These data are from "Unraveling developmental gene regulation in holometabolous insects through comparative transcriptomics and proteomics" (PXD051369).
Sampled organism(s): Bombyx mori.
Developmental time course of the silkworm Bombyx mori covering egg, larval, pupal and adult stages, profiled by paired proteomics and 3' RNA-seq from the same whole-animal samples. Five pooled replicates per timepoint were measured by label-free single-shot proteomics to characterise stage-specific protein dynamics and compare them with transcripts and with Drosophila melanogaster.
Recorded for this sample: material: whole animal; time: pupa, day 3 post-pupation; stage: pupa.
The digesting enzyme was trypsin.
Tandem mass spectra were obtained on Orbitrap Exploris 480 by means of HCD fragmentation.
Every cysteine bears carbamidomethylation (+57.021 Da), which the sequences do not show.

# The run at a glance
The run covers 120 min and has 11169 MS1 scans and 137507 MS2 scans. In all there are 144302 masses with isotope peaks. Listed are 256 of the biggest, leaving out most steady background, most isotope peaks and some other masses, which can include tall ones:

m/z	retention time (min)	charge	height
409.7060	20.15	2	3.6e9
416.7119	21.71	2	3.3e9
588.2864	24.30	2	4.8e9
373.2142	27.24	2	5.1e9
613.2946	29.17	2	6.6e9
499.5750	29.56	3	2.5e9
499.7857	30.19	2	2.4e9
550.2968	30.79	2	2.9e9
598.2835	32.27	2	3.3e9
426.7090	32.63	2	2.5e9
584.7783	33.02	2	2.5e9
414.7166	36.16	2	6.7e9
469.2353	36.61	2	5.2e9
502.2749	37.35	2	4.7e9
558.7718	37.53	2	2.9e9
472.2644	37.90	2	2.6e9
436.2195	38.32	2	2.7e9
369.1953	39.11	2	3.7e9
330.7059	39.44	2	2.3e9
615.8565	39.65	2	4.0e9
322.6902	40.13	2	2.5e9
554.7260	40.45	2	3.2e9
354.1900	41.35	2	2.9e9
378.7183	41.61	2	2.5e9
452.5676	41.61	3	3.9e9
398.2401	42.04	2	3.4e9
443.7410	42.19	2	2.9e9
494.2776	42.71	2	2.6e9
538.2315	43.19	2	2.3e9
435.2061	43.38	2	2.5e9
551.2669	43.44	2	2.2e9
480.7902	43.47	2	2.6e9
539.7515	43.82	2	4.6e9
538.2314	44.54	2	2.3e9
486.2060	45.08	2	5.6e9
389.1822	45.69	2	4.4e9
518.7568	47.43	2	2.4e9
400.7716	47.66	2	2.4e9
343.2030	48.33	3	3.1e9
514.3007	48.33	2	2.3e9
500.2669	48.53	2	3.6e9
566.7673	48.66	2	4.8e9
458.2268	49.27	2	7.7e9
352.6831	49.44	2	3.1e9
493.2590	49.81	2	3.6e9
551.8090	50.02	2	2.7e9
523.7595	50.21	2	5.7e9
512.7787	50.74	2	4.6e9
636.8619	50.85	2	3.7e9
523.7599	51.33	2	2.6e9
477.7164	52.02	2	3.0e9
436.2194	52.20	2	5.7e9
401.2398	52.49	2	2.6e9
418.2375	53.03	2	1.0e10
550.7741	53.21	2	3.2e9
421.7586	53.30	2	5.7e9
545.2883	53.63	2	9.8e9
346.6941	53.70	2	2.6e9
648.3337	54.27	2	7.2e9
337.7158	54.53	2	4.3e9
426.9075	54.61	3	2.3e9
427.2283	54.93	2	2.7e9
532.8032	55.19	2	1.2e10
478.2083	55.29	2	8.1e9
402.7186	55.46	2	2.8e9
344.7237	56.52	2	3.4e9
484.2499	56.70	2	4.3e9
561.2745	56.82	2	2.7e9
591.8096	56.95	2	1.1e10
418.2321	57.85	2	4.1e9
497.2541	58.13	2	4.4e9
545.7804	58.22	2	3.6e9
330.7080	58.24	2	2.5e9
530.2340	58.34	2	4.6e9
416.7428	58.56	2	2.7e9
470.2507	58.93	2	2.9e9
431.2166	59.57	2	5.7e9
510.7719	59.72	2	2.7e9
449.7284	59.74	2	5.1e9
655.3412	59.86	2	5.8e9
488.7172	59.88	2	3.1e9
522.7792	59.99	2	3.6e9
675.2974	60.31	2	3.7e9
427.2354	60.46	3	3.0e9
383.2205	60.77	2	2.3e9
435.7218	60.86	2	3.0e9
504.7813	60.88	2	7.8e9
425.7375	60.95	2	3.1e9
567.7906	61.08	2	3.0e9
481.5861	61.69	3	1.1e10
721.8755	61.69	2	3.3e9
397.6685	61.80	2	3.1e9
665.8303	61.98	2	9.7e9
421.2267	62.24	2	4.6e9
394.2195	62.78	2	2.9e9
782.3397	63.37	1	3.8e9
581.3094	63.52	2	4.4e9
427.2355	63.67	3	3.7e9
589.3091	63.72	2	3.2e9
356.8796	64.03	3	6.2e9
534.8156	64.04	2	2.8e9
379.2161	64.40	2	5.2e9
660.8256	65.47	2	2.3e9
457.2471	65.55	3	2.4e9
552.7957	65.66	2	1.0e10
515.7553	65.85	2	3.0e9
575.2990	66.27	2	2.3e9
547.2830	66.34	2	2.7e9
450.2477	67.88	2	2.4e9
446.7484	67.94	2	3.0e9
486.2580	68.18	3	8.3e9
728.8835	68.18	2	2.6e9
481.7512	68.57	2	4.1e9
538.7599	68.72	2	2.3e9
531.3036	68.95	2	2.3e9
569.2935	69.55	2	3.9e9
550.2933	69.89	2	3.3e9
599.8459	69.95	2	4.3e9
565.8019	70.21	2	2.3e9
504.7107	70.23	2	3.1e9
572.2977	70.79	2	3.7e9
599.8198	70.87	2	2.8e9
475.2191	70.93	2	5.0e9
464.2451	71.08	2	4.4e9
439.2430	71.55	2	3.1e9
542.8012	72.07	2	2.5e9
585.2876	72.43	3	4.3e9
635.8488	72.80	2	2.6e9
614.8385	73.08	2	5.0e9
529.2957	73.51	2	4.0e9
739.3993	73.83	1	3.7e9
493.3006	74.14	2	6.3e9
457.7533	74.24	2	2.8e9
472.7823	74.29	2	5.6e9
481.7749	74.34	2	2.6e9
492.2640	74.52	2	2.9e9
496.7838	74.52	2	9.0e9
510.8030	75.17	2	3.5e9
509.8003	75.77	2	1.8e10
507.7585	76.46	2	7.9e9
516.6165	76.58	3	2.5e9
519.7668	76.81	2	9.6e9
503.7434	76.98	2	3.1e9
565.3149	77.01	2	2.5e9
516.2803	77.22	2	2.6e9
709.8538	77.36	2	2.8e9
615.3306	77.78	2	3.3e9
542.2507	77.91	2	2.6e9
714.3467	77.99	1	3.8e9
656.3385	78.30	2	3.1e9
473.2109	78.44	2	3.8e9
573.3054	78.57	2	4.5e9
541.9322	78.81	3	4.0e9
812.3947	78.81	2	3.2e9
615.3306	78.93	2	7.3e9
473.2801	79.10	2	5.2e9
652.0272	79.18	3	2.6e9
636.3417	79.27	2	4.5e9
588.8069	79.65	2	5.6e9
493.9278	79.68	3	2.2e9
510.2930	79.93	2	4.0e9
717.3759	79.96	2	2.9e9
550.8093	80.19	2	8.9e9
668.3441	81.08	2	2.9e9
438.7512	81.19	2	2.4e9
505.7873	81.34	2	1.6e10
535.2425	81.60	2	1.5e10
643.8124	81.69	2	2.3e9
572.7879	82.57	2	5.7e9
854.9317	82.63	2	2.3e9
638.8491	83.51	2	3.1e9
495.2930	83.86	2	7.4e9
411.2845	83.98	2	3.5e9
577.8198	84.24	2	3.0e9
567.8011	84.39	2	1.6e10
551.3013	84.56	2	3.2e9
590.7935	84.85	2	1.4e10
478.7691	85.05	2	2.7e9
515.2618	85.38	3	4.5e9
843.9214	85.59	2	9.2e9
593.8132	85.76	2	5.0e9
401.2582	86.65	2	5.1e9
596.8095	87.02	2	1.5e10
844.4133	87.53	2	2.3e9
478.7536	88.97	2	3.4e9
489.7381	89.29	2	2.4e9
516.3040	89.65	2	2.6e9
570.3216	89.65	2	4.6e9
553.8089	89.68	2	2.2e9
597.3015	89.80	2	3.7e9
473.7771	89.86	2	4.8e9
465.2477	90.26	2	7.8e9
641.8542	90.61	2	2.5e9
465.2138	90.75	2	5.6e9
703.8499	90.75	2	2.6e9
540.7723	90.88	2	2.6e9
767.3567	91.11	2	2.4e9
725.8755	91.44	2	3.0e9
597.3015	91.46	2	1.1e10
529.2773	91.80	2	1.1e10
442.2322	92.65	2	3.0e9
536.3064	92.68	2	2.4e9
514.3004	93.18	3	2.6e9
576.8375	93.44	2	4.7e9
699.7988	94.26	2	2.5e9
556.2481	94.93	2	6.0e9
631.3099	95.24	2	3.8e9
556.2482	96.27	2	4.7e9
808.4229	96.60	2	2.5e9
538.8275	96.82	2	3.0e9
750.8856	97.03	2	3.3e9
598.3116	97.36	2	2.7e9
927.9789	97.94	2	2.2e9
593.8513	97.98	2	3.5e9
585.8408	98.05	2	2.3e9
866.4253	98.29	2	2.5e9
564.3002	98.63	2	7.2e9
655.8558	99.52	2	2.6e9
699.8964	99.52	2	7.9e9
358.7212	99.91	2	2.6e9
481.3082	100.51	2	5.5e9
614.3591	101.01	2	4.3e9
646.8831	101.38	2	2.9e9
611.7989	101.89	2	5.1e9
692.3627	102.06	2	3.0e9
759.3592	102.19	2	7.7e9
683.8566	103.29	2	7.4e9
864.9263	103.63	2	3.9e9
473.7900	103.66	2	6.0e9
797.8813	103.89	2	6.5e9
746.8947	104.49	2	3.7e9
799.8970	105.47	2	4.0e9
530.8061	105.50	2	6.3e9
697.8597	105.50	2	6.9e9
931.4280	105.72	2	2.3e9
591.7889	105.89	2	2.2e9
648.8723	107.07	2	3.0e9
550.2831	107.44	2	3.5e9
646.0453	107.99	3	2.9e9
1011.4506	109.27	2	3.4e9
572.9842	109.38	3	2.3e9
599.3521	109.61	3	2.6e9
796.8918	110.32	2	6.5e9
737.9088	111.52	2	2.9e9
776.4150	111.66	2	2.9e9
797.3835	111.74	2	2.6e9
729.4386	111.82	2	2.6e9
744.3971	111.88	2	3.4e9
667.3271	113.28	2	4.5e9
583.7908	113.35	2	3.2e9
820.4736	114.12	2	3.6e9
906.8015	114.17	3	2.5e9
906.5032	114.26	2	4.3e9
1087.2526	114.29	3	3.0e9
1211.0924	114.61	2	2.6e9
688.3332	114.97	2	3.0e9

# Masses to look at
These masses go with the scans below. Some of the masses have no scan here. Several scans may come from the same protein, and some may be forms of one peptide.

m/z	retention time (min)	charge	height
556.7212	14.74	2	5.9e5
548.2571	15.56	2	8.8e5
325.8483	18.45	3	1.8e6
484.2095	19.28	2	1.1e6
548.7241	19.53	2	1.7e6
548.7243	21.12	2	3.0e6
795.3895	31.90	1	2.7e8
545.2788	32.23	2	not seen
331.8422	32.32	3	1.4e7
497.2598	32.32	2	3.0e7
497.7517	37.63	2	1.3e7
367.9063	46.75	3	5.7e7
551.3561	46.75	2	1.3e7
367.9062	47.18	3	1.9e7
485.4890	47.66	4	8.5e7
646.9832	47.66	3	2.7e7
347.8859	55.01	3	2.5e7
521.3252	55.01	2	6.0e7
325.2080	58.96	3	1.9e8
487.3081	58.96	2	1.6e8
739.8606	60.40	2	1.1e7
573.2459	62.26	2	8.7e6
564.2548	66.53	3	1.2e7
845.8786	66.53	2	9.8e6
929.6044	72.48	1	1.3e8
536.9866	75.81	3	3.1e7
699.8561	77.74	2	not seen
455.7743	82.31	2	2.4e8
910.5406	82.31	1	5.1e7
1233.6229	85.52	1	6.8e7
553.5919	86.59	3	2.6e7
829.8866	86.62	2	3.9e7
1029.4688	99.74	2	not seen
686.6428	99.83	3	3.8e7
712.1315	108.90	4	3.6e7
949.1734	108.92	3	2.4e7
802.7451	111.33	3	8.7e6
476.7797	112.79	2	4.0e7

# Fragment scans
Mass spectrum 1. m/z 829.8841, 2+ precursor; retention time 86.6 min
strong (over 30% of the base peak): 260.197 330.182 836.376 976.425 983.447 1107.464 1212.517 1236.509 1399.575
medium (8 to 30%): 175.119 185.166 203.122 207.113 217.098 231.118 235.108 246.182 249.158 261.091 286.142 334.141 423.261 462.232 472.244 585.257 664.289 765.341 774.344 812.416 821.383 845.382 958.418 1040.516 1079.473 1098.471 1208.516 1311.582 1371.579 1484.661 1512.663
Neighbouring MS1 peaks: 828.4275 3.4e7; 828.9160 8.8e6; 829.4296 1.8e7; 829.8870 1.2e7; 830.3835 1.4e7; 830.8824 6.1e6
Peak annotations:
260.197: y2
423.261: y3
261.091: b2
774.344: b6
845.382: b7
976.425: b8
1107.464: b9
1236.509: b10
1399.575: b11
1512.663: b12
958.418: b8-H2O
1079.473: a9
1208.516: a10
1371.579: a11
Match: EMLREDAMMEYLK
Est. probability: 0.99
From: Moesin/ezrin/radixin homolog 1 (A0A8R1WN82)
Further peaks fit a co-eluting peptide: FSLVNDFATSDSAER [z=2] - y1 175.119, b2 235.108, y4 462.232, y6 664.289, y7 765.341, y8 836.376, y9 983.447, y10 1098.471, y11 1212.517, y12 1311.582, b14 1484.661

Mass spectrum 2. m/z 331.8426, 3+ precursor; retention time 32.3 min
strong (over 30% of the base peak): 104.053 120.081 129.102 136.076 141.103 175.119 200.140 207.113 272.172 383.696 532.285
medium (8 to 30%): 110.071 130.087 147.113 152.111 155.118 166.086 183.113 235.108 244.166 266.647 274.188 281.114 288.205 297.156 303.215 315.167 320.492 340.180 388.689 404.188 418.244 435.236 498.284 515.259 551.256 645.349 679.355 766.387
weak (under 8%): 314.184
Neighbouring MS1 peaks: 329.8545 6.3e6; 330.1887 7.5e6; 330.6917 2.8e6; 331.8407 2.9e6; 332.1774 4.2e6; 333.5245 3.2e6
Peak annotations:
147.113: y1
303.215: y2
152.111: y2 2+
418.244: y3
532.285: y4
266.647: y4 2+
679.355: y5
340.180: y5 2+
766.387: y6
383.696: y6 2+
315.167: b3
129.102: y1-H2O
130.087: y1-NH3
515.259: y4-NH3
297.156: b3-H2O
200.140: a2
207.113: internal SF-CO
235.108: internal SF
120.081: imm. F
Match: NISFNDRK
Est. probability: 0.99
From: Moesin/ezrin/radixin homolog 1 (A0A8R1WN82)

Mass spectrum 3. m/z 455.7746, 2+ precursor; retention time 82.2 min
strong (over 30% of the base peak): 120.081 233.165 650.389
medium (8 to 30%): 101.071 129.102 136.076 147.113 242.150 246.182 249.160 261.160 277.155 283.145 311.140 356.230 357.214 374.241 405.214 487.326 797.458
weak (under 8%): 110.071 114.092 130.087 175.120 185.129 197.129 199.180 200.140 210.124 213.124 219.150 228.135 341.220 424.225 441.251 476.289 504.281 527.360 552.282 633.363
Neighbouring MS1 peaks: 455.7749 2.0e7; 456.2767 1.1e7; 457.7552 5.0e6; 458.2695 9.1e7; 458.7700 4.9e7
Peak annotations:
147.113: y1
246.182: y2
374.241: y3
487.326: y4
650.389: y5
797.458: y6
261.160: b2
424.225: b3
129.102: y1-H2O
130.087: y1-NH3
356.230: y3-H2O
357.214: y3-NH3
633.363: y5-NH3
233.165: a2
200.140: internal QV-CO
228.135: internal QV
242.150: internal LQ
249.160: internal YL-CO
277.155: internal YL
283.145: internal FY-CO
311.140: internal FY
341.220: internal LQV
405.214: internal YLQ
504.281: internal YLQV
552.282: internal FYLQ
101.071: imm. Q
120.081: imm. F
136.076: imm. Y
Match: LFYLQVK
Est. probability: 0.98
From: Moesin/ezrin/radixin homolog 1 (A0A8R1WN82)

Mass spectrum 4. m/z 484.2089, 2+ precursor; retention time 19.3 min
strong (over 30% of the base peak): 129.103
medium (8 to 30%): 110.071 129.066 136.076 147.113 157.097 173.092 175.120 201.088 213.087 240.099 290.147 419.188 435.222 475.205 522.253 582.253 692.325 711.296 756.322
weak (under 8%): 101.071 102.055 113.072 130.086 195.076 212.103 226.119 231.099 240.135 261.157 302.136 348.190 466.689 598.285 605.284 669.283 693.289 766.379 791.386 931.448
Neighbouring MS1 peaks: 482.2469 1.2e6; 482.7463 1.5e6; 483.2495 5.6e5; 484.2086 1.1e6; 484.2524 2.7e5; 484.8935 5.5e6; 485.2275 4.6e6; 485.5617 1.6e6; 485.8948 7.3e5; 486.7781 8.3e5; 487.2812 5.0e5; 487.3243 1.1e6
Peak annotations:
175.120: y1
290.147: y2
419.188: y3
582.253: y4
711.296: y5
693.289: y5-H2O
240.099: b2-NH3
101.071: a1
475.205: parent-H2O 2+
102.055: imm. E
136.076: imm. Y
Match: QQEYEDR
Est. probability: 0.99
From: Moesin/ezrin/radixin homolog 1 (A0A8R1WN82)

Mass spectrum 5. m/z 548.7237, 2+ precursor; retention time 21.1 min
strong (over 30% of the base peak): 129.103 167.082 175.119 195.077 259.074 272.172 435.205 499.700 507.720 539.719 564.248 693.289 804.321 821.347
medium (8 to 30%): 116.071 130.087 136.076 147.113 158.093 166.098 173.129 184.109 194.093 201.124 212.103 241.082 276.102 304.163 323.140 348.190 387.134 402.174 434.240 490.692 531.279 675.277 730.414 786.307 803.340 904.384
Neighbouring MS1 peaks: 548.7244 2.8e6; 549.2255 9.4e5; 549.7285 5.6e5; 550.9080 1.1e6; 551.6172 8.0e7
Peak annotations:
175.119: y1
304.163: y2
435.205: y3
564.248: y4
693.289: y5
821.347: y6
276.102: b2
158.093: y1-NH3
675.277: y5-H2O
803.340: y6-H2O
804.321: y6-NH3
402.174: y6-H2O 2+
904.384: y7-CH4SO
212.103: b2-CH4SO
259.074: b2-NH3
387.134: b3-NH3
539.719: parent-H2O 2+
Match: QM(ox)QEEMER
Est. probability: 0.99
From: Moesin/ezrin/radixin homolog 1 (A0A8R1WN82)

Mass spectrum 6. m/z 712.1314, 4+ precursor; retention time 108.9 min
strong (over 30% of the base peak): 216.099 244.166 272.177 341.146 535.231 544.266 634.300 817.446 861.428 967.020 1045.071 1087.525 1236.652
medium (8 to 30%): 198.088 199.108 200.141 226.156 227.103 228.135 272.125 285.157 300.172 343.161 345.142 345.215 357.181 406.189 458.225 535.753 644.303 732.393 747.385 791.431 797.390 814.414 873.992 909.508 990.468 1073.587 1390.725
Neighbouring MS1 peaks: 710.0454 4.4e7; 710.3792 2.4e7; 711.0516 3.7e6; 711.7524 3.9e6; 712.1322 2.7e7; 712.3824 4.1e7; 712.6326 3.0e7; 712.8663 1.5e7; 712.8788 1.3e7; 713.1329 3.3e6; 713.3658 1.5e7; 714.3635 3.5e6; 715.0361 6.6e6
Peak annotations:
244.166: y2
345.215: y3
1073.587: y9
1236.652: y10
732.393: y12 2+
817.446: y14 2+
873.992: y15 2+
909.508: y16 2+
967.020: y17 2+
1045.071: y19 2+
216.099: b2
345.142: b3
458.225: b4
644.303: b5
814.414: b7
226.156: y2-H2O
198.088: b2-H2O
797.390: b7-NH3
199.108: internal TP
200.141: internal LN-CO
228.135: internal LN
272.125: internal GVD
272.177: internal LW-CO
285.157: internal GLN
300.172: internal LW
343.161: internal GVDA
Match: NTELWLGVDALGLNIYEKDDKLTPK
Est. probability: 0.99
From: Moesin/ezrin/radixin homolog 1 (A0A8R1WN82)

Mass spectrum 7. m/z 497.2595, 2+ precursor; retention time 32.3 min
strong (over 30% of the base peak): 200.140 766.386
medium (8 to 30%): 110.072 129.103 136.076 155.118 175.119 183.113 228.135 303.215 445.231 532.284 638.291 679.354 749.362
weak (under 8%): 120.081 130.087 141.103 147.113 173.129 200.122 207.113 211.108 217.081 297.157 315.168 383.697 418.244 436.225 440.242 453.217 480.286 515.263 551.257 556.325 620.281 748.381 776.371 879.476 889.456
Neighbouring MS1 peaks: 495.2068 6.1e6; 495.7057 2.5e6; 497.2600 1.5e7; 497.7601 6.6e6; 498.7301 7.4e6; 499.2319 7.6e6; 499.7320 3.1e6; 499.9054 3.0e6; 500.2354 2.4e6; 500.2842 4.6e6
The same neutral mass as scan 2, at another charge and at about the same time. Shared peaks include scan 2's b3, y1, y2, y3, y4, y5, y6 and y6 2+.
Peak annotations:
147.113: y1
303.215: y2
418.244: y3
532.284: y4
679.354: y5
766.386: y6
383.697: y6 2+
879.476: y7
440.242: y7 2+
228.135: b2
315.168: b3
129.103: y1-H2O
130.087: y1-NH3
515.263: y4-NH3
748.381: y6-H2O
749.362: y6-NH3
211.108: b2-NH3
297.157: b3-H2O
200.140: a2
120.081: imm. F
Match: NISFNDRK
Est. probability: 0.99
From: Moesin/ezrin/radixin homolog 1 (A0A8R1WN82)

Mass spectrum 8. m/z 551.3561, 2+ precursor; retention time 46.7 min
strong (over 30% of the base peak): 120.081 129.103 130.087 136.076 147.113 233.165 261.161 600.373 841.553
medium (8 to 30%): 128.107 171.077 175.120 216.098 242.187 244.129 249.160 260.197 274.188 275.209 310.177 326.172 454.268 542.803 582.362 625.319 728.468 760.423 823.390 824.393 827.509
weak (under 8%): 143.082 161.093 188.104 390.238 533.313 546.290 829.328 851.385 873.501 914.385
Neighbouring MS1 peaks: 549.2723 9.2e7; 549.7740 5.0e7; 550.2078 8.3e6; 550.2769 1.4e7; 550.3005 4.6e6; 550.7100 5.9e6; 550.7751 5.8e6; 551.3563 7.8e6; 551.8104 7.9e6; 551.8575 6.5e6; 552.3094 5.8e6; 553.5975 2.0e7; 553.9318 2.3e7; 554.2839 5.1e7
Peak annotations:
147.113: y1
275.209: y2
390.238: y3
600.373: y5
728.468: y6
841.553: y7
261.161: b2
827.509: b7
129.103: y1-H2O
130.087: y1-NH3
582.362: b5-NH3
233.165: a2
242.187: internal IK
244.129: internal DK
326.172: internal PID
454.268: internal KPID
120.081: imm. F
Match: FIIKPIDKK
Est. probability: 0.99
From: Moesin/ezrin/radixin homolog 1 (A0A8R1WN82)

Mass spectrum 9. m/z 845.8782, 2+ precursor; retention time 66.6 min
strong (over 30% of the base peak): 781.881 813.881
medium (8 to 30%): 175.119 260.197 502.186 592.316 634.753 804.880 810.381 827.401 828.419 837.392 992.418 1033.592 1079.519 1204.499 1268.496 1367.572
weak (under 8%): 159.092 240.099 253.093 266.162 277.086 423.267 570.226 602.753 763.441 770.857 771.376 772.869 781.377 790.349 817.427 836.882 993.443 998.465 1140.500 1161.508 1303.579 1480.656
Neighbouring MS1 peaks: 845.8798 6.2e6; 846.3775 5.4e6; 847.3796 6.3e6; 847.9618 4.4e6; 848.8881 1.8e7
Peak annotations:
260.197: y2
277.086: b2
790.349: b6
992.418: b8
570.226: b9 2+
1268.496: b10
634.753: b10 2+
1204.499: b10-CH4SO
813.881: parent-CH4SO 2+
836.882: parent-H2O 2+
Match: EM(ox)LREDAMM(ox)EYLK
Est. probability: 0.95
From: Moesin/ezrin/radixin homolog 1 (A0A8R1WN82)

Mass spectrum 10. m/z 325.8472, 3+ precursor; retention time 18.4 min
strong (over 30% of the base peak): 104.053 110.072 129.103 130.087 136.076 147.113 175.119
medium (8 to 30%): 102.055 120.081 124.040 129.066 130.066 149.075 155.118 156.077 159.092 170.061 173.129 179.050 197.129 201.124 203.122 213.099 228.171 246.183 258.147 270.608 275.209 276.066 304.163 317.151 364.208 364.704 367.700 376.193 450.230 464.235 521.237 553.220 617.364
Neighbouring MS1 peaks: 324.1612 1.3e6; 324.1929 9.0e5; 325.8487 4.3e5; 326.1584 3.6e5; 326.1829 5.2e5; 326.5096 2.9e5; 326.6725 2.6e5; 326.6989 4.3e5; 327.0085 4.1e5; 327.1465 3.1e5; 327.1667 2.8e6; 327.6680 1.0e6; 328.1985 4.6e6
Peak annotations:
147.113: y1
246.183: y2
228.171: b2
129.103: y1-H2O
130.087: y1-NH3
104.053: imm. M
Match: KVMQQDVK
Est. probability: 0.35
Alternatives: VMQQDVKK, 0.10
Different peptides fit this precursor.

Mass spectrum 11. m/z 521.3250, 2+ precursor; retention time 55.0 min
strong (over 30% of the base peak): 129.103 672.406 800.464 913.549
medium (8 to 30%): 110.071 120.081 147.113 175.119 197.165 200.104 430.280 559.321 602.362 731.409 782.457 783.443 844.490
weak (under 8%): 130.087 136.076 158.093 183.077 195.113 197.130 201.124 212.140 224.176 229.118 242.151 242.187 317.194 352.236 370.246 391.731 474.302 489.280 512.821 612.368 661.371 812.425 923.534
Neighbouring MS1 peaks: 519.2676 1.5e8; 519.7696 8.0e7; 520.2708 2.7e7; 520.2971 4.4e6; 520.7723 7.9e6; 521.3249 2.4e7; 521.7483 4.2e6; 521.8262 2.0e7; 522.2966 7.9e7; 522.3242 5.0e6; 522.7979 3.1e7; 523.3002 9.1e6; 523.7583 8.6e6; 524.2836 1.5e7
Peak annotations:
175.119: y1
317.194: y3
430.280: y4
559.321: y5
672.406: y6
800.464: y7
913.549: y8
242.187: b2
370.246: b3
612.368: b5
158.093: y1-NH3
782.457: y7-H2O
783.443: y7-NH3
391.731: y7-H2O 2+
224.176: b2-H2O
352.236: b3-H2O
242.151: internal LQ
Match: KLQLEIAAR
Est. probability: 0.99
From: Moesin/ezrin/radixin homolog 1 (A0A8R1WN82)

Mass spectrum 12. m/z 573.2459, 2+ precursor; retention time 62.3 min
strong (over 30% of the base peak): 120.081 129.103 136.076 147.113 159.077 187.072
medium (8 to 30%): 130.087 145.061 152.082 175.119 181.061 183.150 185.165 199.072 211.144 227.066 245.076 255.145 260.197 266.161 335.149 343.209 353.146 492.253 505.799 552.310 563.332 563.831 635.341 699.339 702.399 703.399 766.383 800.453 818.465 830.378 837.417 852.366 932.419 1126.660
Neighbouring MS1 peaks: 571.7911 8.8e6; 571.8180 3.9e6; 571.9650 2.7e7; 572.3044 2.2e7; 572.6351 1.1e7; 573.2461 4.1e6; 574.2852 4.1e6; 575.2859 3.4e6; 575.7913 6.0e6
Peak annotations:
147.113: y1
260.197: y2
552.310: y4
699.339: y5
830.378: y6
245.076: b2
129.103: y1-H2O
130.087: y1-NH3
635.341: y5-CH4SO
766.383: y6-CH4SO
837.417: y7-CH4SO
227.066: b2-H2O
136.076: imm. Y
Match: EDAMM(ox)EYLK
Est. probability: 0.98
From: Moesin/ezrin/radixin homolog 1 (A0A8R1WN82)

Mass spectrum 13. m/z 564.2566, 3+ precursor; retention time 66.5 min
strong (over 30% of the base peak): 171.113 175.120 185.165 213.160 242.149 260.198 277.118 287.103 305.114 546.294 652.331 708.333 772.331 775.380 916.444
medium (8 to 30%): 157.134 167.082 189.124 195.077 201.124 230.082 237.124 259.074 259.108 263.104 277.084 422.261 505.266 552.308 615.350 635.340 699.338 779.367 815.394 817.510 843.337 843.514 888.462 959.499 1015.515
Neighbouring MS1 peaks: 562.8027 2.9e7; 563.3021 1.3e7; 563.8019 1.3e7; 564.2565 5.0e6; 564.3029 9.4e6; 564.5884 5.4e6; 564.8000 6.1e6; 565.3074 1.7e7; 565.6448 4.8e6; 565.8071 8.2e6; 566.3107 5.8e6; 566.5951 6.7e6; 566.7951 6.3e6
Against scan 12, the neutral mass is about 545.27 Da heavier. Shared peaks include that scan's y2, y4 and y5.
Peak annotations:
260.198: y2
552.308: y4
699.338: y5
277.084: b2
635.340: y5-CH4SO
259.074: b2-H2O
772.331: b6-H2O
Match: EM(ox)LREDAMM(ox)EYLK
Est. probability: 0.85
From: Moesin/ezrin/radixin homolog 1 (A0A8R1WN82)
Further peaks fit a co-eluting peptide: IVTYFTDAAK [z=2] - b2 213.160, y6 652.331, y7 815.394, y8 916.444, y9 1015.515

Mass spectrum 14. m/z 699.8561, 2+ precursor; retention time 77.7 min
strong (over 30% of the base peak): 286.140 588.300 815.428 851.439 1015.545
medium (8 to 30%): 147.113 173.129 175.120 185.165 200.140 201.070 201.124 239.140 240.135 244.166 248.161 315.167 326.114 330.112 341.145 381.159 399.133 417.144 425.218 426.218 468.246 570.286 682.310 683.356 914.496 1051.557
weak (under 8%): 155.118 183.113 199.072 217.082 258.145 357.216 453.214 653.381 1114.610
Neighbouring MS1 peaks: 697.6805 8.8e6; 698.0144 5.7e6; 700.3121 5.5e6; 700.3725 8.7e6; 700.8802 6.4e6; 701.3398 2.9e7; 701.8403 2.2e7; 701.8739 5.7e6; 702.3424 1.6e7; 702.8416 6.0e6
Peak annotations: no ion series assigned
Match: unidentified
A peptide near this m/z would explain some peaks: GDLVTVNLPGGETK [z=2] - y1 147.113, y2 248.161, b3 286.140, y6 588.300, y8 815.428, y9 914.496, y10 1015.545, y11 1114.610

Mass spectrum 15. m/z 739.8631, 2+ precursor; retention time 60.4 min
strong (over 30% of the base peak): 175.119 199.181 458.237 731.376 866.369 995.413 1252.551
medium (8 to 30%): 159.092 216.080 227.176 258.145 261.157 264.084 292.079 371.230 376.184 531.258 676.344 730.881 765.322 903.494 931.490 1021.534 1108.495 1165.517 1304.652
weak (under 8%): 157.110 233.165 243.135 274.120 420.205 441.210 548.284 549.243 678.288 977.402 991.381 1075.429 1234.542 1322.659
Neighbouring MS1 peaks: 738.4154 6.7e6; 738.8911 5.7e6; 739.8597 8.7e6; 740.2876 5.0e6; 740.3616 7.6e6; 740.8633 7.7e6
Peak annotations:
175.119: y1
420.205: y3
549.243: y4
678.288: y5
765.322: y6
866.369: y7
995.413: y8
1108.495: y9
1165.517: y10
1252.551: y11
227.176: b2
371.230: b4
157.110: y1-H2O
977.402: y8-H2O
1234.542: y11-H2O
199.181: a2
243.135: internal LE
258.145: internal ISG
Match: IISGLETSEENMR
Est. probability: 0.99
From: Polyadenylate-binding protein-interacting protein 1 (101739024, A0A8R1WGX2)
Further peaks fit a co-eluting peptide: RSVDSSVTVPFER [z=2] - b4 458.237, y4 548.284, b9 931.490, y9 1021.534, b12 1304.652, y12 1322.659

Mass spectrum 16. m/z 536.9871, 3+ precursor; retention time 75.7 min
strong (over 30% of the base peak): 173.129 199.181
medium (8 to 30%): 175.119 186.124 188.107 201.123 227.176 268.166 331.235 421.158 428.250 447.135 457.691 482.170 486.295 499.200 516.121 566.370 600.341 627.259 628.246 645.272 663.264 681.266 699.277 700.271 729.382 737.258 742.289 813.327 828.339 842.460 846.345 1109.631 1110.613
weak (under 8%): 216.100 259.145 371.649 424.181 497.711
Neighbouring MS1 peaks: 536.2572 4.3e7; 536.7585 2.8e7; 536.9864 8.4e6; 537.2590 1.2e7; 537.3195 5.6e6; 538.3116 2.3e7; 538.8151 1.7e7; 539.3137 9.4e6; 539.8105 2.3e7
Peak annotations: no ion series assigned
Match: no confident match

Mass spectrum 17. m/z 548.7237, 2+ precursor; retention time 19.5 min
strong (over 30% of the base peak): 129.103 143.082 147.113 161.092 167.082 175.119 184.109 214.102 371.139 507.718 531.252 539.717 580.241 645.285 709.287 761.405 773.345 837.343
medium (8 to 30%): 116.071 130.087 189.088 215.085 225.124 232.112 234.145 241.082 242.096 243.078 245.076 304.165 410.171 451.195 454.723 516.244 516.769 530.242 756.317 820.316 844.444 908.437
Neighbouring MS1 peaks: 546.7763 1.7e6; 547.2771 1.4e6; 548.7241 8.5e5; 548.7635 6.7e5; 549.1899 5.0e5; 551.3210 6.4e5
Peak annotations:
175.119: y1
304.165: y2
451.195: y3
580.241: y4
709.287: y5
837.343: y6
516.244: y4-CH4SO
645.285: y5-CH4SO
773.345: y6-CH4SO
820.316: y6-NH3
410.171: y6-H2O 2+
242.096: b2-H2O
243.078: b2-NH3
371.139: b3-NH3
232.112: a2
539.717: parent-H2O 2+
Match: QMQEEM(ox)ER
Est. probability: 0.99
From: Moesin/ezrin/radixin homolog 1 (A0A8R1WN82)

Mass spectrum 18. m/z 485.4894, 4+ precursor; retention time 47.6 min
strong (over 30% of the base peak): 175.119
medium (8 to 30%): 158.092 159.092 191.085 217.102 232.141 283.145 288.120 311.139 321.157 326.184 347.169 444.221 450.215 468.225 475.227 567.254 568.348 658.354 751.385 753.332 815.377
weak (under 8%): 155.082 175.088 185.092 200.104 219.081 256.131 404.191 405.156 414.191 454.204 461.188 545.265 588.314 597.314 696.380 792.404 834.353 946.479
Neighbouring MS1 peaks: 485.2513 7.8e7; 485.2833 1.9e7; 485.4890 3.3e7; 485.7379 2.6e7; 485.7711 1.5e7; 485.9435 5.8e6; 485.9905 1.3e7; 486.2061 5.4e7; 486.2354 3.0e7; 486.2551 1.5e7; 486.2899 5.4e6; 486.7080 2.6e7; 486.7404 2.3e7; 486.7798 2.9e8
Peak annotations:
175.119: y1
404.191: y3
475.227: y4
588.314: y5
792.404: y7
946.479: y9
461.188: b4
288.120: b5 2+
158.092: y1-NH3
Match: HGEHNPALHGPGFLANDR
Est. probability: 0.90
From: Moesin/ezrin/radixin homolog 1 (A0A8R1WN82)

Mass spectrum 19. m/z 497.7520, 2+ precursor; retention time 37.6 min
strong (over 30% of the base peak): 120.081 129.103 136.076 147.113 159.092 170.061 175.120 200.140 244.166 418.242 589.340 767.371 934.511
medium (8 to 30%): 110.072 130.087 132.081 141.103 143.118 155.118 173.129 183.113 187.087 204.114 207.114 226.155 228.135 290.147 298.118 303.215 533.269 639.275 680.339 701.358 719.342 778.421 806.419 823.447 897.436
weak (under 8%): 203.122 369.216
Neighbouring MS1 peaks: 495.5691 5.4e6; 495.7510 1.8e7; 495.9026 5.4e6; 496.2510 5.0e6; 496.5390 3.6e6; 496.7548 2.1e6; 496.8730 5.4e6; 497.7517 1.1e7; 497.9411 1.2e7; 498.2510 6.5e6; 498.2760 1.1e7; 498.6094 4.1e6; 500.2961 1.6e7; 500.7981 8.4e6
Compared with scan 2, this peptide measures about 0.98 Da heavier. Recurring here: scan 2's y1, y2 and y3. Moved by the same mass: scan 2's y4 to 533.269, y5 to 680.339, y6 to 767.371.
Peak annotations:
147.113: y1
303.215: y2
418.242: y3
533.269: y4
680.339: y5
767.371: y6
228.135: b2
129.103: y1-H2O
130.087: y1-NH3
200.140: a2
120.081: imm. F
Match: NISFN(deam)DRK
Est. probability: 0.99
From: Moesin/ezrin/radixin homolog 1 (A0A8R1WN82)

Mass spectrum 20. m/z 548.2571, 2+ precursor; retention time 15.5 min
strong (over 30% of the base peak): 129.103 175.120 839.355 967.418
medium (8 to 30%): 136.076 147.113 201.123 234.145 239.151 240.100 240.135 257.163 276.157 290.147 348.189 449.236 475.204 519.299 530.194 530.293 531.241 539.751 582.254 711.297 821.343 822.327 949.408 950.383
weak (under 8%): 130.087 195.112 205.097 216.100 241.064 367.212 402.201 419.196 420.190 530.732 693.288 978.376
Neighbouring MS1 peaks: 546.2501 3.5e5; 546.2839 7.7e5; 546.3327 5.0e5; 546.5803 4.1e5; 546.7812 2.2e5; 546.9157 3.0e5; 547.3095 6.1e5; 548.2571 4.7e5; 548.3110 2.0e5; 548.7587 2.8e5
Relative to scan 4, the neutral mass is about 128.10 Da heavier. Recurring here: that scan's y1, y2, y4 and y5.
Peak annotations:
175.120: y1
290.147: y2
582.254: y4
711.297: y5
839.355: y6
967.418: y7
257.163: b2
693.288: y5-H2O
821.343: y6-H2O
822.327: y6-NH3
949.408: y7-H2O
950.383: y7-NH3
475.204: y7-H2O 2+
239.151: b2-H2O
240.135: b2-NH3
367.212: b3-H2O
539.751: parent-NH3 2+
136.076: imm. Y
Match: KQQEYEDR
Est. probability: 0.99
From: Moesin/ezrin/radixin homolog 1 (A0A8R1WN82)

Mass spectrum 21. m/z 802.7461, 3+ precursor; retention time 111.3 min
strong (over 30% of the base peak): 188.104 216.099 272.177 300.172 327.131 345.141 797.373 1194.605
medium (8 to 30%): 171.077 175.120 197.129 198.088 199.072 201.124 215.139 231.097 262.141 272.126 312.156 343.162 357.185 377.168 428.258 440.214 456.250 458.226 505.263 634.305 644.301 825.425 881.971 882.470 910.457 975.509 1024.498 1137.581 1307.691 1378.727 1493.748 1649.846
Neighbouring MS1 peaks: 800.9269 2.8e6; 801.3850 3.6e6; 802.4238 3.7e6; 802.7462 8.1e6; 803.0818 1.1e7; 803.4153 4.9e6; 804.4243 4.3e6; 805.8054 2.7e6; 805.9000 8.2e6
Relative to scan 6, the neutral mass is about 439.28 Da lighter. Shared peaks include scan 6's b2, b3, b4 and b5. Shifted by that mass, divided by the ion's charge: scan 6's y9 to 634.305 (y5 here), y10 to 797.373 (y6 here), y19 2+ to 825.425 (y15 2+ here).
Peak annotations:
262.141: y2
377.168: y3
505.263: y4
634.305: y5
797.373: y6
910.457: y7
1024.498: y8
1137.581: y9
1194.605: y10
1307.691: y11
1378.727: y12
1493.748: y13
1649.846: y15
825.425: y15 2+
881.971: y16 2+
216.099: b2
345.141: b3
458.226: b4
644.301: b5
198.088: b2-H2O
199.072: b2-NH3
327.131: b3-H2O
440.214: b4-H2O
188.104: a2
231.097: internal TE
272.126: internal GVD
272.177: internal LW-CO
300.172: internal LW
343.162: internal GVDA
882.470: y16 2+ 13C
Match: NTELWLGVDALGLNIYEKDDK
Est. probability: 0.99
From: Moesin/ezrin/radixin homolog 1 (A0A8R1WN82)

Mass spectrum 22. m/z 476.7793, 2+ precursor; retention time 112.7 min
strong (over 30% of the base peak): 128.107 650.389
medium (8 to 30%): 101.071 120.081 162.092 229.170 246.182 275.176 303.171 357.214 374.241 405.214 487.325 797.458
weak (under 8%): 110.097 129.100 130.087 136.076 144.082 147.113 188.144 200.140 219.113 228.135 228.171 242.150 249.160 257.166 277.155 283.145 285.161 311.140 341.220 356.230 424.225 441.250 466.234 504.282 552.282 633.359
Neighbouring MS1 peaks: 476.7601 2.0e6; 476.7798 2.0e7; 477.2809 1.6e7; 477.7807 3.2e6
Relative to scan 3, the neutral mass is about 42.01 Da heavier. Shared peaks include scan 3's y1, y2, y3, y4, y5 and y6. Moved by the same mass: scan 3's b2 to 303.171, b3 to 466.234.
Peak annotations:
147.113: y1
246.182: y2
374.241: y3
487.325: y4
650.389: y5
797.458: y6
303.171: b2
466.234: b3
130.087: y1-NH3
228.171: y2-H2O
356.230: y3-H2O
357.214: y3-NH3
633.359: y5-NH3
285.161: b2-H2O
128.107: a1
275.176: a2
200.140: internal QV-CO
228.135: internal QV
242.150: internal LQ
249.160: internal YL-CO
277.155: internal YL
283.145: internal FY-CO
311.140: internal FY
341.220: internal LQV
405.214: internal YLQ
424.225: internal FYL
504.282: internal YLQV
552.282: internal FYLQ
101.071: imm. Q
120.081: imm. F
136.076: imm. Y
Match: (ac)-LFYLQVK
Est. probability: 0.85
From: Moesin/ezrin/radixin homolog 1 (A0A8R1WN82)

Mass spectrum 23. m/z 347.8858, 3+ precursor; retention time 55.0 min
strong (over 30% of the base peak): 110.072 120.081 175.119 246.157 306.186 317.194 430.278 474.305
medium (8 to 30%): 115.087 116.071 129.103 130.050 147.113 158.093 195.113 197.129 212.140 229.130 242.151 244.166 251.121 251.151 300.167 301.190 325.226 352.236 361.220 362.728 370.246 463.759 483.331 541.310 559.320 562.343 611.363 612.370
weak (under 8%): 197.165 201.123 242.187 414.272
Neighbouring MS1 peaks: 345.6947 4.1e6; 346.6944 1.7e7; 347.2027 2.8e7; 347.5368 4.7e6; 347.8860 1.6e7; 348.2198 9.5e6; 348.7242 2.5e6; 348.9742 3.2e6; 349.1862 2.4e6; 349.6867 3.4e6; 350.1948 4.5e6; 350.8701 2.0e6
The same neutral mass as scan 11, at another charge and at about the same time. The peaks in common include that scan's b2, b3, b5, y1, y3, y4 and y5.
Peak annotations:
175.119: y1
246.157: y2
317.194: y3
430.278: y4
559.320: y5
242.187: b2
370.246: b3
483.331: b4
612.370: b5
158.093: y1-NH3
229.130: y2-NH3
300.167: y3-NH3
541.310: y5-H2O
352.236: b3-H2O
242.151: internal LQ
Match: KLQLEIAAR
Est. probability: 0.99
From: Moesin/ezrin/radixin homolog 1 (A0A8R1WN82)

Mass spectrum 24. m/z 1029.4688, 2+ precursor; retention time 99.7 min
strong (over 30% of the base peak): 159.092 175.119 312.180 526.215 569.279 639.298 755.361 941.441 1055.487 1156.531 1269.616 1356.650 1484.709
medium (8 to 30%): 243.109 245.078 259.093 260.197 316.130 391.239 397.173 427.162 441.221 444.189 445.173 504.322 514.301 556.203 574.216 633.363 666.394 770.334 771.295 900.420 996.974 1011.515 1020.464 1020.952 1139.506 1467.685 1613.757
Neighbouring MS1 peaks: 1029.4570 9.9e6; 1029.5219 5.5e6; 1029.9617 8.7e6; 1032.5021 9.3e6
Peak annotations:
175.119: y1
312.180: y2
441.221: y3
569.279: y4
755.361: y5
941.441: y6
1055.487: y7
1156.531: y8
1269.616: y9
1356.650: y10
1484.709: y11
1613.757: y12
900.420: y13 2+
259.093: b2
445.173: b3
574.216: b4
1139.506: y8-NH3
1467.685: y11-NH3
427.162: b3-H2O
556.203: b4-H2O
771.295: b6-H2O
1020.464: parent-H2O 2+
1020.952: parent-NH3 2+
316.130: internal EW
444.189: internal WEQ
159.092: imm. W
Match: EEWEQSITNWWQEHR
Est. probability: 0.90
From: Moesin/ezrin/radixin homolog 1 (A0A8R1WN82)

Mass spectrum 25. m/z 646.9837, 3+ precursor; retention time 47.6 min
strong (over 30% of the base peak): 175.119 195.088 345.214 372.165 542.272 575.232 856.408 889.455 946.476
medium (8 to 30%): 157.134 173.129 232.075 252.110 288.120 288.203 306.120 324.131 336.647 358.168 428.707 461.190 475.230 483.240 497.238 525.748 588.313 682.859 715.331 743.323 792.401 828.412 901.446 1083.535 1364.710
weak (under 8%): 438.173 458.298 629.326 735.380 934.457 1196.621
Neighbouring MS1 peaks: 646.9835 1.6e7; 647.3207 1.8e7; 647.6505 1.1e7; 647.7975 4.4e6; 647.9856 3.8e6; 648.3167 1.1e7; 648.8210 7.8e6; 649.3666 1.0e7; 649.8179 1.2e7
The same neutral mass as scan 18, at another charge and at about the same time. Recurring here: that scan's b4, b5 2+, y1, y4, y5, y7 and y9.
Peak annotations:
175.119: y1
475.230: y4
588.313: y5
735.380: y6
792.401: y7
889.455: y8
946.476: y9
1083.535: y10
542.272: y10 2+
1196.621: y11
1364.710: y13
682.859: y13 2+
901.446: y17 2+
195.088: b2
324.131: b3
461.190: b4
575.232: b5
288.120: b5 2+
336.647: b6 2+
743.323: b7
372.165: b7 2+
856.408: b8
428.707: b8 2+
497.238: b9 2+
525.748: b10 2+
306.120: b3-H2O
715.331: a7
828.412: a8
252.110: internal HN
438.173: internal GEHN
Match: HGEHNPALHGPGFLANDR
Est. probability: 0.99
From: Moesin/ezrin/radixin homolog 1 (A0A8R1WN82)

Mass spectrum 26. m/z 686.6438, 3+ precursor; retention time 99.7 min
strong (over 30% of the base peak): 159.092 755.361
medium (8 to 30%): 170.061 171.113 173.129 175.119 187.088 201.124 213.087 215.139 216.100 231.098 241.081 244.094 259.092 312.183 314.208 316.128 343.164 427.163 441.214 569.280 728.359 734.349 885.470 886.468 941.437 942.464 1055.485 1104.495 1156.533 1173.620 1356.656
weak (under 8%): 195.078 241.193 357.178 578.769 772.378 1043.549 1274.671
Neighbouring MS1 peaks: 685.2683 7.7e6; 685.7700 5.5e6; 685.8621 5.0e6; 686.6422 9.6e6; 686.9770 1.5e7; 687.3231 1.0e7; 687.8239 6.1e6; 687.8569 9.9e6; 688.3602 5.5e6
Same neutral mass as scan 24, in a different charge state and at about the same time. The peaks in common include that scan's y1, y2, y4, y5, y6, y7, y8 and y10.
Peak annotations:
175.119: y1
312.183: y2
569.280: y4
755.361: y5
941.437: y6
1055.485: y7
1156.533: y8
578.769: y8 2+
1356.656: y10
259.092: b2
734.349: y11-NH3 2+
241.081: b2-H2O
427.163: b3-H2O
231.098: a2
173.129: internal SI-CO
201.124: internal SI
215.139: internal IT
216.100: internal QS
316.128: internal EW
159.092: imm. W
Match: EEWEQSITNWWQEHR
Est. probability: 0.99
From: Moesin/ezrin/radixin homolog 1 (A0A8R1WN82)

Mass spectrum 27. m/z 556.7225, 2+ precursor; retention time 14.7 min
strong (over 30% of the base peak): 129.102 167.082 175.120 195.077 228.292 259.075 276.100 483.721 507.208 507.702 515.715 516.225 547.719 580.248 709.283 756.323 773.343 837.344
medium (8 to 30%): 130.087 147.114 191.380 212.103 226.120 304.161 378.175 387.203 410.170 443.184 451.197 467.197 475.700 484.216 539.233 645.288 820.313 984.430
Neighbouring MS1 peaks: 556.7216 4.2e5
Compared with scan 5, the neutral mass is about 16.00 Da heavier. Recurring here: that scan's b2, y1 and y2. Shifted by that mass: scan 5's y3 to 451.197, y4 to 580.248, y5 to 709.283, y6 to 837.344.
Peak annotations:
175.120: y1
304.161: y2
451.197: y3
580.248: y4
709.283: y5
837.344: y6
276.100: b2
645.288: y5-CH4SO
773.343: y6-CH4SO
820.313: y6-NH3
410.170: y6-H2O 2+
212.103: b2-CH4SO
259.075: b2-NH3
547.719: parent-H2O 2+
Match: QM(ox)QEEM(ox)ER
Est. probability: 0.99
From: Moesin/ezrin/radixin homolog 1 (A0A8R1WN82)

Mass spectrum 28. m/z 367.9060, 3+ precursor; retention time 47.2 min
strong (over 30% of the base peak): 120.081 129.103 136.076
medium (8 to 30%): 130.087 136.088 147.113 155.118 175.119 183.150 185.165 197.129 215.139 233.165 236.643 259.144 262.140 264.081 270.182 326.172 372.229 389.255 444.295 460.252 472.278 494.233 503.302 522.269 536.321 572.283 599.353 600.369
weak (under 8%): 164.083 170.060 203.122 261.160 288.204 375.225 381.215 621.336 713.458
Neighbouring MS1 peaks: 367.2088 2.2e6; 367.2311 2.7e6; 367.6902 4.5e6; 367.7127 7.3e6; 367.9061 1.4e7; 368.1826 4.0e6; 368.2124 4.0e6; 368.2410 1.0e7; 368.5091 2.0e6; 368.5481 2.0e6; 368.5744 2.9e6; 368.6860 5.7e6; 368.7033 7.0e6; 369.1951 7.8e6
Peak annotations:
147.113: y1
262.140: y2
375.225: y3
472.278: y4
236.643: y4 2+
600.369: y5
713.458: y6
389.255: b3
129.103: y1-H2O
130.087: y1-NH3
259.144: b2-NH3
372.229: b3-NH3
326.172: internal PID
120.081: imm. F
Match: KFIIKPIDK
Est. probability: 0.99
From: Moesin/ezrin/radixin homolog 1 (A0A8R1WN82)

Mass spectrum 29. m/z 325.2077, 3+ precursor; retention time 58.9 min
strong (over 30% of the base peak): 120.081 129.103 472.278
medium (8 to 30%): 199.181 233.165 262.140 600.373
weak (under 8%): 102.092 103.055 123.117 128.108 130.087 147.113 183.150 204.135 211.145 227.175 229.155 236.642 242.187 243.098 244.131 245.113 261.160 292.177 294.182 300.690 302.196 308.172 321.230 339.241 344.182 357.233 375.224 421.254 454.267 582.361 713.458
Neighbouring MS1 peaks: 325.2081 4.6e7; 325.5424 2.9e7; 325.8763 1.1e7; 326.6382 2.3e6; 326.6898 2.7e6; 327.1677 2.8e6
Relative to scan 28, the neutral mass is about 128.09 Da lighter. Shared peaks include that scan's y1, y2, y3, y4, y4 2+, y5 and y6. Shifted by that mass: scan 28's b3 to 261.160 (b2 here).
Peak annotations:
147.113: y1
262.140: y2
375.224: y3
472.278: y4
236.642: y4 2+
600.373: y5
300.690: y5 2+
713.458: y6
357.233: y6 2+
261.160: b2
129.103: y1-H2O
130.087: y1-NH3
244.131: y2-H2O
245.113: y2-NH3
454.267: y4-H2O
292.177: y5-NH3 2+
582.361: b5-NH3
233.165: a2
183.150: internal PI-CO
199.181: internal II-CO
211.145: internal PI
227.175: internal II
242.187: internal IK
339.241: internal IKP
120.081: imm. F
Match: FIIKPIDK
Est. probability: 0.99
From: Moesin/ezrin/radixin homolog 1 (A0A8R1WN82)

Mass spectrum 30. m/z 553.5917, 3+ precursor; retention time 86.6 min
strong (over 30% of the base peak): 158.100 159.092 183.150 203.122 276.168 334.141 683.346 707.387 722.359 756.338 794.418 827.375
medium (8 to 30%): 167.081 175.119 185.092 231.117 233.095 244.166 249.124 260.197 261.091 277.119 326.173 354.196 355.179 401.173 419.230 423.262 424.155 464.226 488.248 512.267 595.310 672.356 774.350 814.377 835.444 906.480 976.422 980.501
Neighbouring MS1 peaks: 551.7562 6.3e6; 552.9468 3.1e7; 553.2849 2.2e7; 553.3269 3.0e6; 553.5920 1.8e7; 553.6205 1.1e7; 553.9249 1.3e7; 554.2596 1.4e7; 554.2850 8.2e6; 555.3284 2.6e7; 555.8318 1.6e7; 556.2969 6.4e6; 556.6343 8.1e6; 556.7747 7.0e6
The same neutral mass as scan 1, at another charge and at about the same time. Recurring here: that scan's b2, b6, b8, y2 and y3.
Peak annotations:
260.197: y2
423.262: y3
683.346: y5
814.377: y6
261.091: b2
774.350: b6
976.422: b8
512.267: b4-H2O
756.338: b6-H2O
827.375: b7-H2O
233.095: a2
424.155: internal MEY
Match: EMLREDAMMEYLK
Est. probability: 0.99
From: Moesin/ezrin/radixin homolog 1 (A0A8R1WN82)
Further peaks fit a co-eluting peptide: AAPLDPWALPHPDTR [z=3] - y1 175.119, y2 276.168, y4 488.248, y6 722.359, y7 835.444, y8 906.480

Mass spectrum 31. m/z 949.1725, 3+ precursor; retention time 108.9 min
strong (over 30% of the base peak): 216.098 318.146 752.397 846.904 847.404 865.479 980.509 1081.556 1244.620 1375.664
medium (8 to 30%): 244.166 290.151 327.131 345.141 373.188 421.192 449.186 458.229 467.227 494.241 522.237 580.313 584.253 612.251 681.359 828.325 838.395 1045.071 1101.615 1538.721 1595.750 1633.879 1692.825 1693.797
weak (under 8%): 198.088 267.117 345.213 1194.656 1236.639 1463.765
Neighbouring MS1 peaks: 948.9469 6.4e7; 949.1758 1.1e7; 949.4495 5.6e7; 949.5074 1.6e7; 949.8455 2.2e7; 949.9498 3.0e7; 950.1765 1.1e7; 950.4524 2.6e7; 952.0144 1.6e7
Same neutral mass as scan 6, in a different charge state and at about the same time. Recurring here: that scan's b2, b3, b4, y2, y3, y10 and y19 2+.
Peak annotations:
244.166: y2
345.213: y3
1236.639: y10
1463.765: y12
1633.879: y14
1045.071: y19 2+
1101.615: y20 2+
1194.656: y21 2+
216.098: b2
345.141: b3
458.229: b4
865.479: y15-NH3 2+
198.088: b2-H2O
327.131: b3-H2O
Match: NTELWLGVDALGLNIYEKDDKLTPK
Est. probability: 0.90
From: Moesin/ezrin/radixin homolog 1 (A0A8R1WN82)
Further peaks fit a co-eluting peptide: GFPGYMYTDLATIYER [z=2] - y3 467.227, b5 522.237, y4 580.313, y5 681.359, y6 752.397, y8 980.509, y9 1081.556, y10 1244.620, y11 1375.664, y12 1538.721, y13 1595.750

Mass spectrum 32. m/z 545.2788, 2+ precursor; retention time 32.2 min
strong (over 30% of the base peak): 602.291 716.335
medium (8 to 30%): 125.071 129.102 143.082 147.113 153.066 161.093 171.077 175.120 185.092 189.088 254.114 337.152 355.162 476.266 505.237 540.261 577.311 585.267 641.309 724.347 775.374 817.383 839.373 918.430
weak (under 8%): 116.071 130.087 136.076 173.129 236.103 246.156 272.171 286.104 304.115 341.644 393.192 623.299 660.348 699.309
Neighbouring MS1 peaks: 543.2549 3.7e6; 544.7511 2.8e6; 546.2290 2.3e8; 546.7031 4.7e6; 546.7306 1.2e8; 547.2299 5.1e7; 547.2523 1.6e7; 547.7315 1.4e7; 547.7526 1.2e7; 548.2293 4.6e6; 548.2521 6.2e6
Peak annotations: no ion series assigned
Match: unassigned

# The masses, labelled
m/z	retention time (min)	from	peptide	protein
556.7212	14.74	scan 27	QM(ox)QEEM(ox)ER	Moesin/ezrin/radixin homolog 1 (A0A8R1WN82)
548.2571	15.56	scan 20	KQQEYEDR	Moesin/ezrin/radixin homolog 1 (A0A8R1WN82)
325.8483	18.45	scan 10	KVMQQDVK (only a guess)	-
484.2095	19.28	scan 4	QQEYEDR	Moesin/ezrin/radixin homolog 1 (A0A8R1WN82)
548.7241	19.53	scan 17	QMQEEM(ox)ER	Moesin/ezrin/radixin homolog 1 (A0A8R1WN82)
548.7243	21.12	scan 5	QM(ox)QEEMER	Moesin/ezrin/radixin homolog 1 (A0A8R1WN82)
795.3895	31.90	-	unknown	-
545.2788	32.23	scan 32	unknown	-
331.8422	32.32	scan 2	NISFNDRK	Moesin/ezrin/radixin homolog 1 (A0A8R1WN82)
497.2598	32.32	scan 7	NISFNDRK	Moesin/ezrin/radixin homolog 1 (A0A8R1WN82)
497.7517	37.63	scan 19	NISFN(deam)DRK	Moesin/ezrin/radixin homolog 1 (A0A8R1WN82)
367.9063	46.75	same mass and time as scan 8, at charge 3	FIIKPIDKK	Moesin/ezrin/radixin homolog 1 (A0A8R1WN82)
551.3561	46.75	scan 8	FIIKPIDKK	Moesin/ezrin/radixin homolog 1 (A0A8R1WN82)
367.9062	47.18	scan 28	KFIIKPIDK	Moesin/ezrin/radixin homolog 1 (A0A8R1WN82)
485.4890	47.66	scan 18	HGEHNPALHGPGFLANDR	Moesin/ezrin/radixin homolog 1 (A0A8R1WN82)
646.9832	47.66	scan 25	HGEHNPALHGPGFLANDR	Moesin/ezrin/radixin homolog 1 (A0A8R1WN82)
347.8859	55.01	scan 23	KLQLEIAAR	Moesin/ezrin/radixin homolog 1 (A0A8R1WN82)
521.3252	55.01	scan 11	KLQLEIAAR	Moesin/ezrin/radixin homolog 1 (A0A8R1WN82)
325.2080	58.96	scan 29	FIIKPIDK	Moesin/ezrin/radixin homolog 1 (A0A8R1WN82)
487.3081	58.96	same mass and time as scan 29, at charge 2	FIIKPIDK	Moesin/ezrin/radixin homolog 1 (A0A8R1WN82)
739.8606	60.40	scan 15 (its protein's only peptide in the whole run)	IISGLETSEENMR	Polyadenylate-binding protein-interacting protein 1 (A0A8R1WGX2) (rests on one peptide)
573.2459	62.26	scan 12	EDAMM(ox)EYLK	Moesin/ezrin/radixin homolog 1 (A0A8R1WN82)
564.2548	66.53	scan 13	EM(ox)LREDAMM(ox)EYLK	Moesin/ezrin/radixin homolog 1 (A0A8R1WN82)
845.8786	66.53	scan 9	EM(ox)LREDAMM(ox)EYLK	Moesin/ezrin/radixin homolog 1 (A0A8R1WN82)
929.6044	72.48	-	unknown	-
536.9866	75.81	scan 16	unknown	-
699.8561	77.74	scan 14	unknown	-
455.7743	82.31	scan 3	LFYLQVK	Moesin/ezrin/radixin homolog 1 (A0A8R1WN82)
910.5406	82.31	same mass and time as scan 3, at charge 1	LFYLQVK	Moesin/ezrin/radixin homolog 1 (A0A8R1WN82)
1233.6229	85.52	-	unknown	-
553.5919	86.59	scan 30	EMLREDAMMEYLK	Moesin/ezrin/radixin homolog 1 (A0A8R1WN82)
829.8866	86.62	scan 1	EMLREDAMMEYLK	Moesin/ezrin/radixin homolog 1 (A0A8R1WN82)
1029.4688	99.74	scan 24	EEWEQSITNWWQEHR	Moesin/ezrin/radixin homolog 1 (A0A8R1WN82)
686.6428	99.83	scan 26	EEWEQSITNWWQEHR	Moesin/ezrin/radixin homolog 1 (A0A8R1WN82)
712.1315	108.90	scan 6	NTELWLGVDALGLNIYEKDDKLTPK	Moesin/ezrin/radixin homolog 1 (A0A8R1WN82)
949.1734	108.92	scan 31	NTELWLGVDALGLNIYEKDDKLTPK	Moesin/ezrin/radixin homolog 1 (A0A8R1WN82)
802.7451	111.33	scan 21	NTELWLGVDALGLNIYEKDDK	Moesin/ezrin/radixin homolog 1 (A0A8R1WN82)
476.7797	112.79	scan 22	(ac)-LFYLQVK	Moesin/ezrin/radixin homolog 1 (A0A8R1WN82)

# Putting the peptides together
- Scans 1, 2, 3, 4, 5, 6, 7, 8, 9, 11, 12, 13, 17, 18, 19, 20, 21, 22, 23, 24, 25, 26, 27, 28, 29, 30 and 31: 15 peptides of Moesin/ezrin/radixin homolog 1 (A0A8R1WN82). These scans cover residues 104-110, 137-154, 169-196, 216-240, 250-266, 325-333, 339-346 and 349-356 of its 574 residues.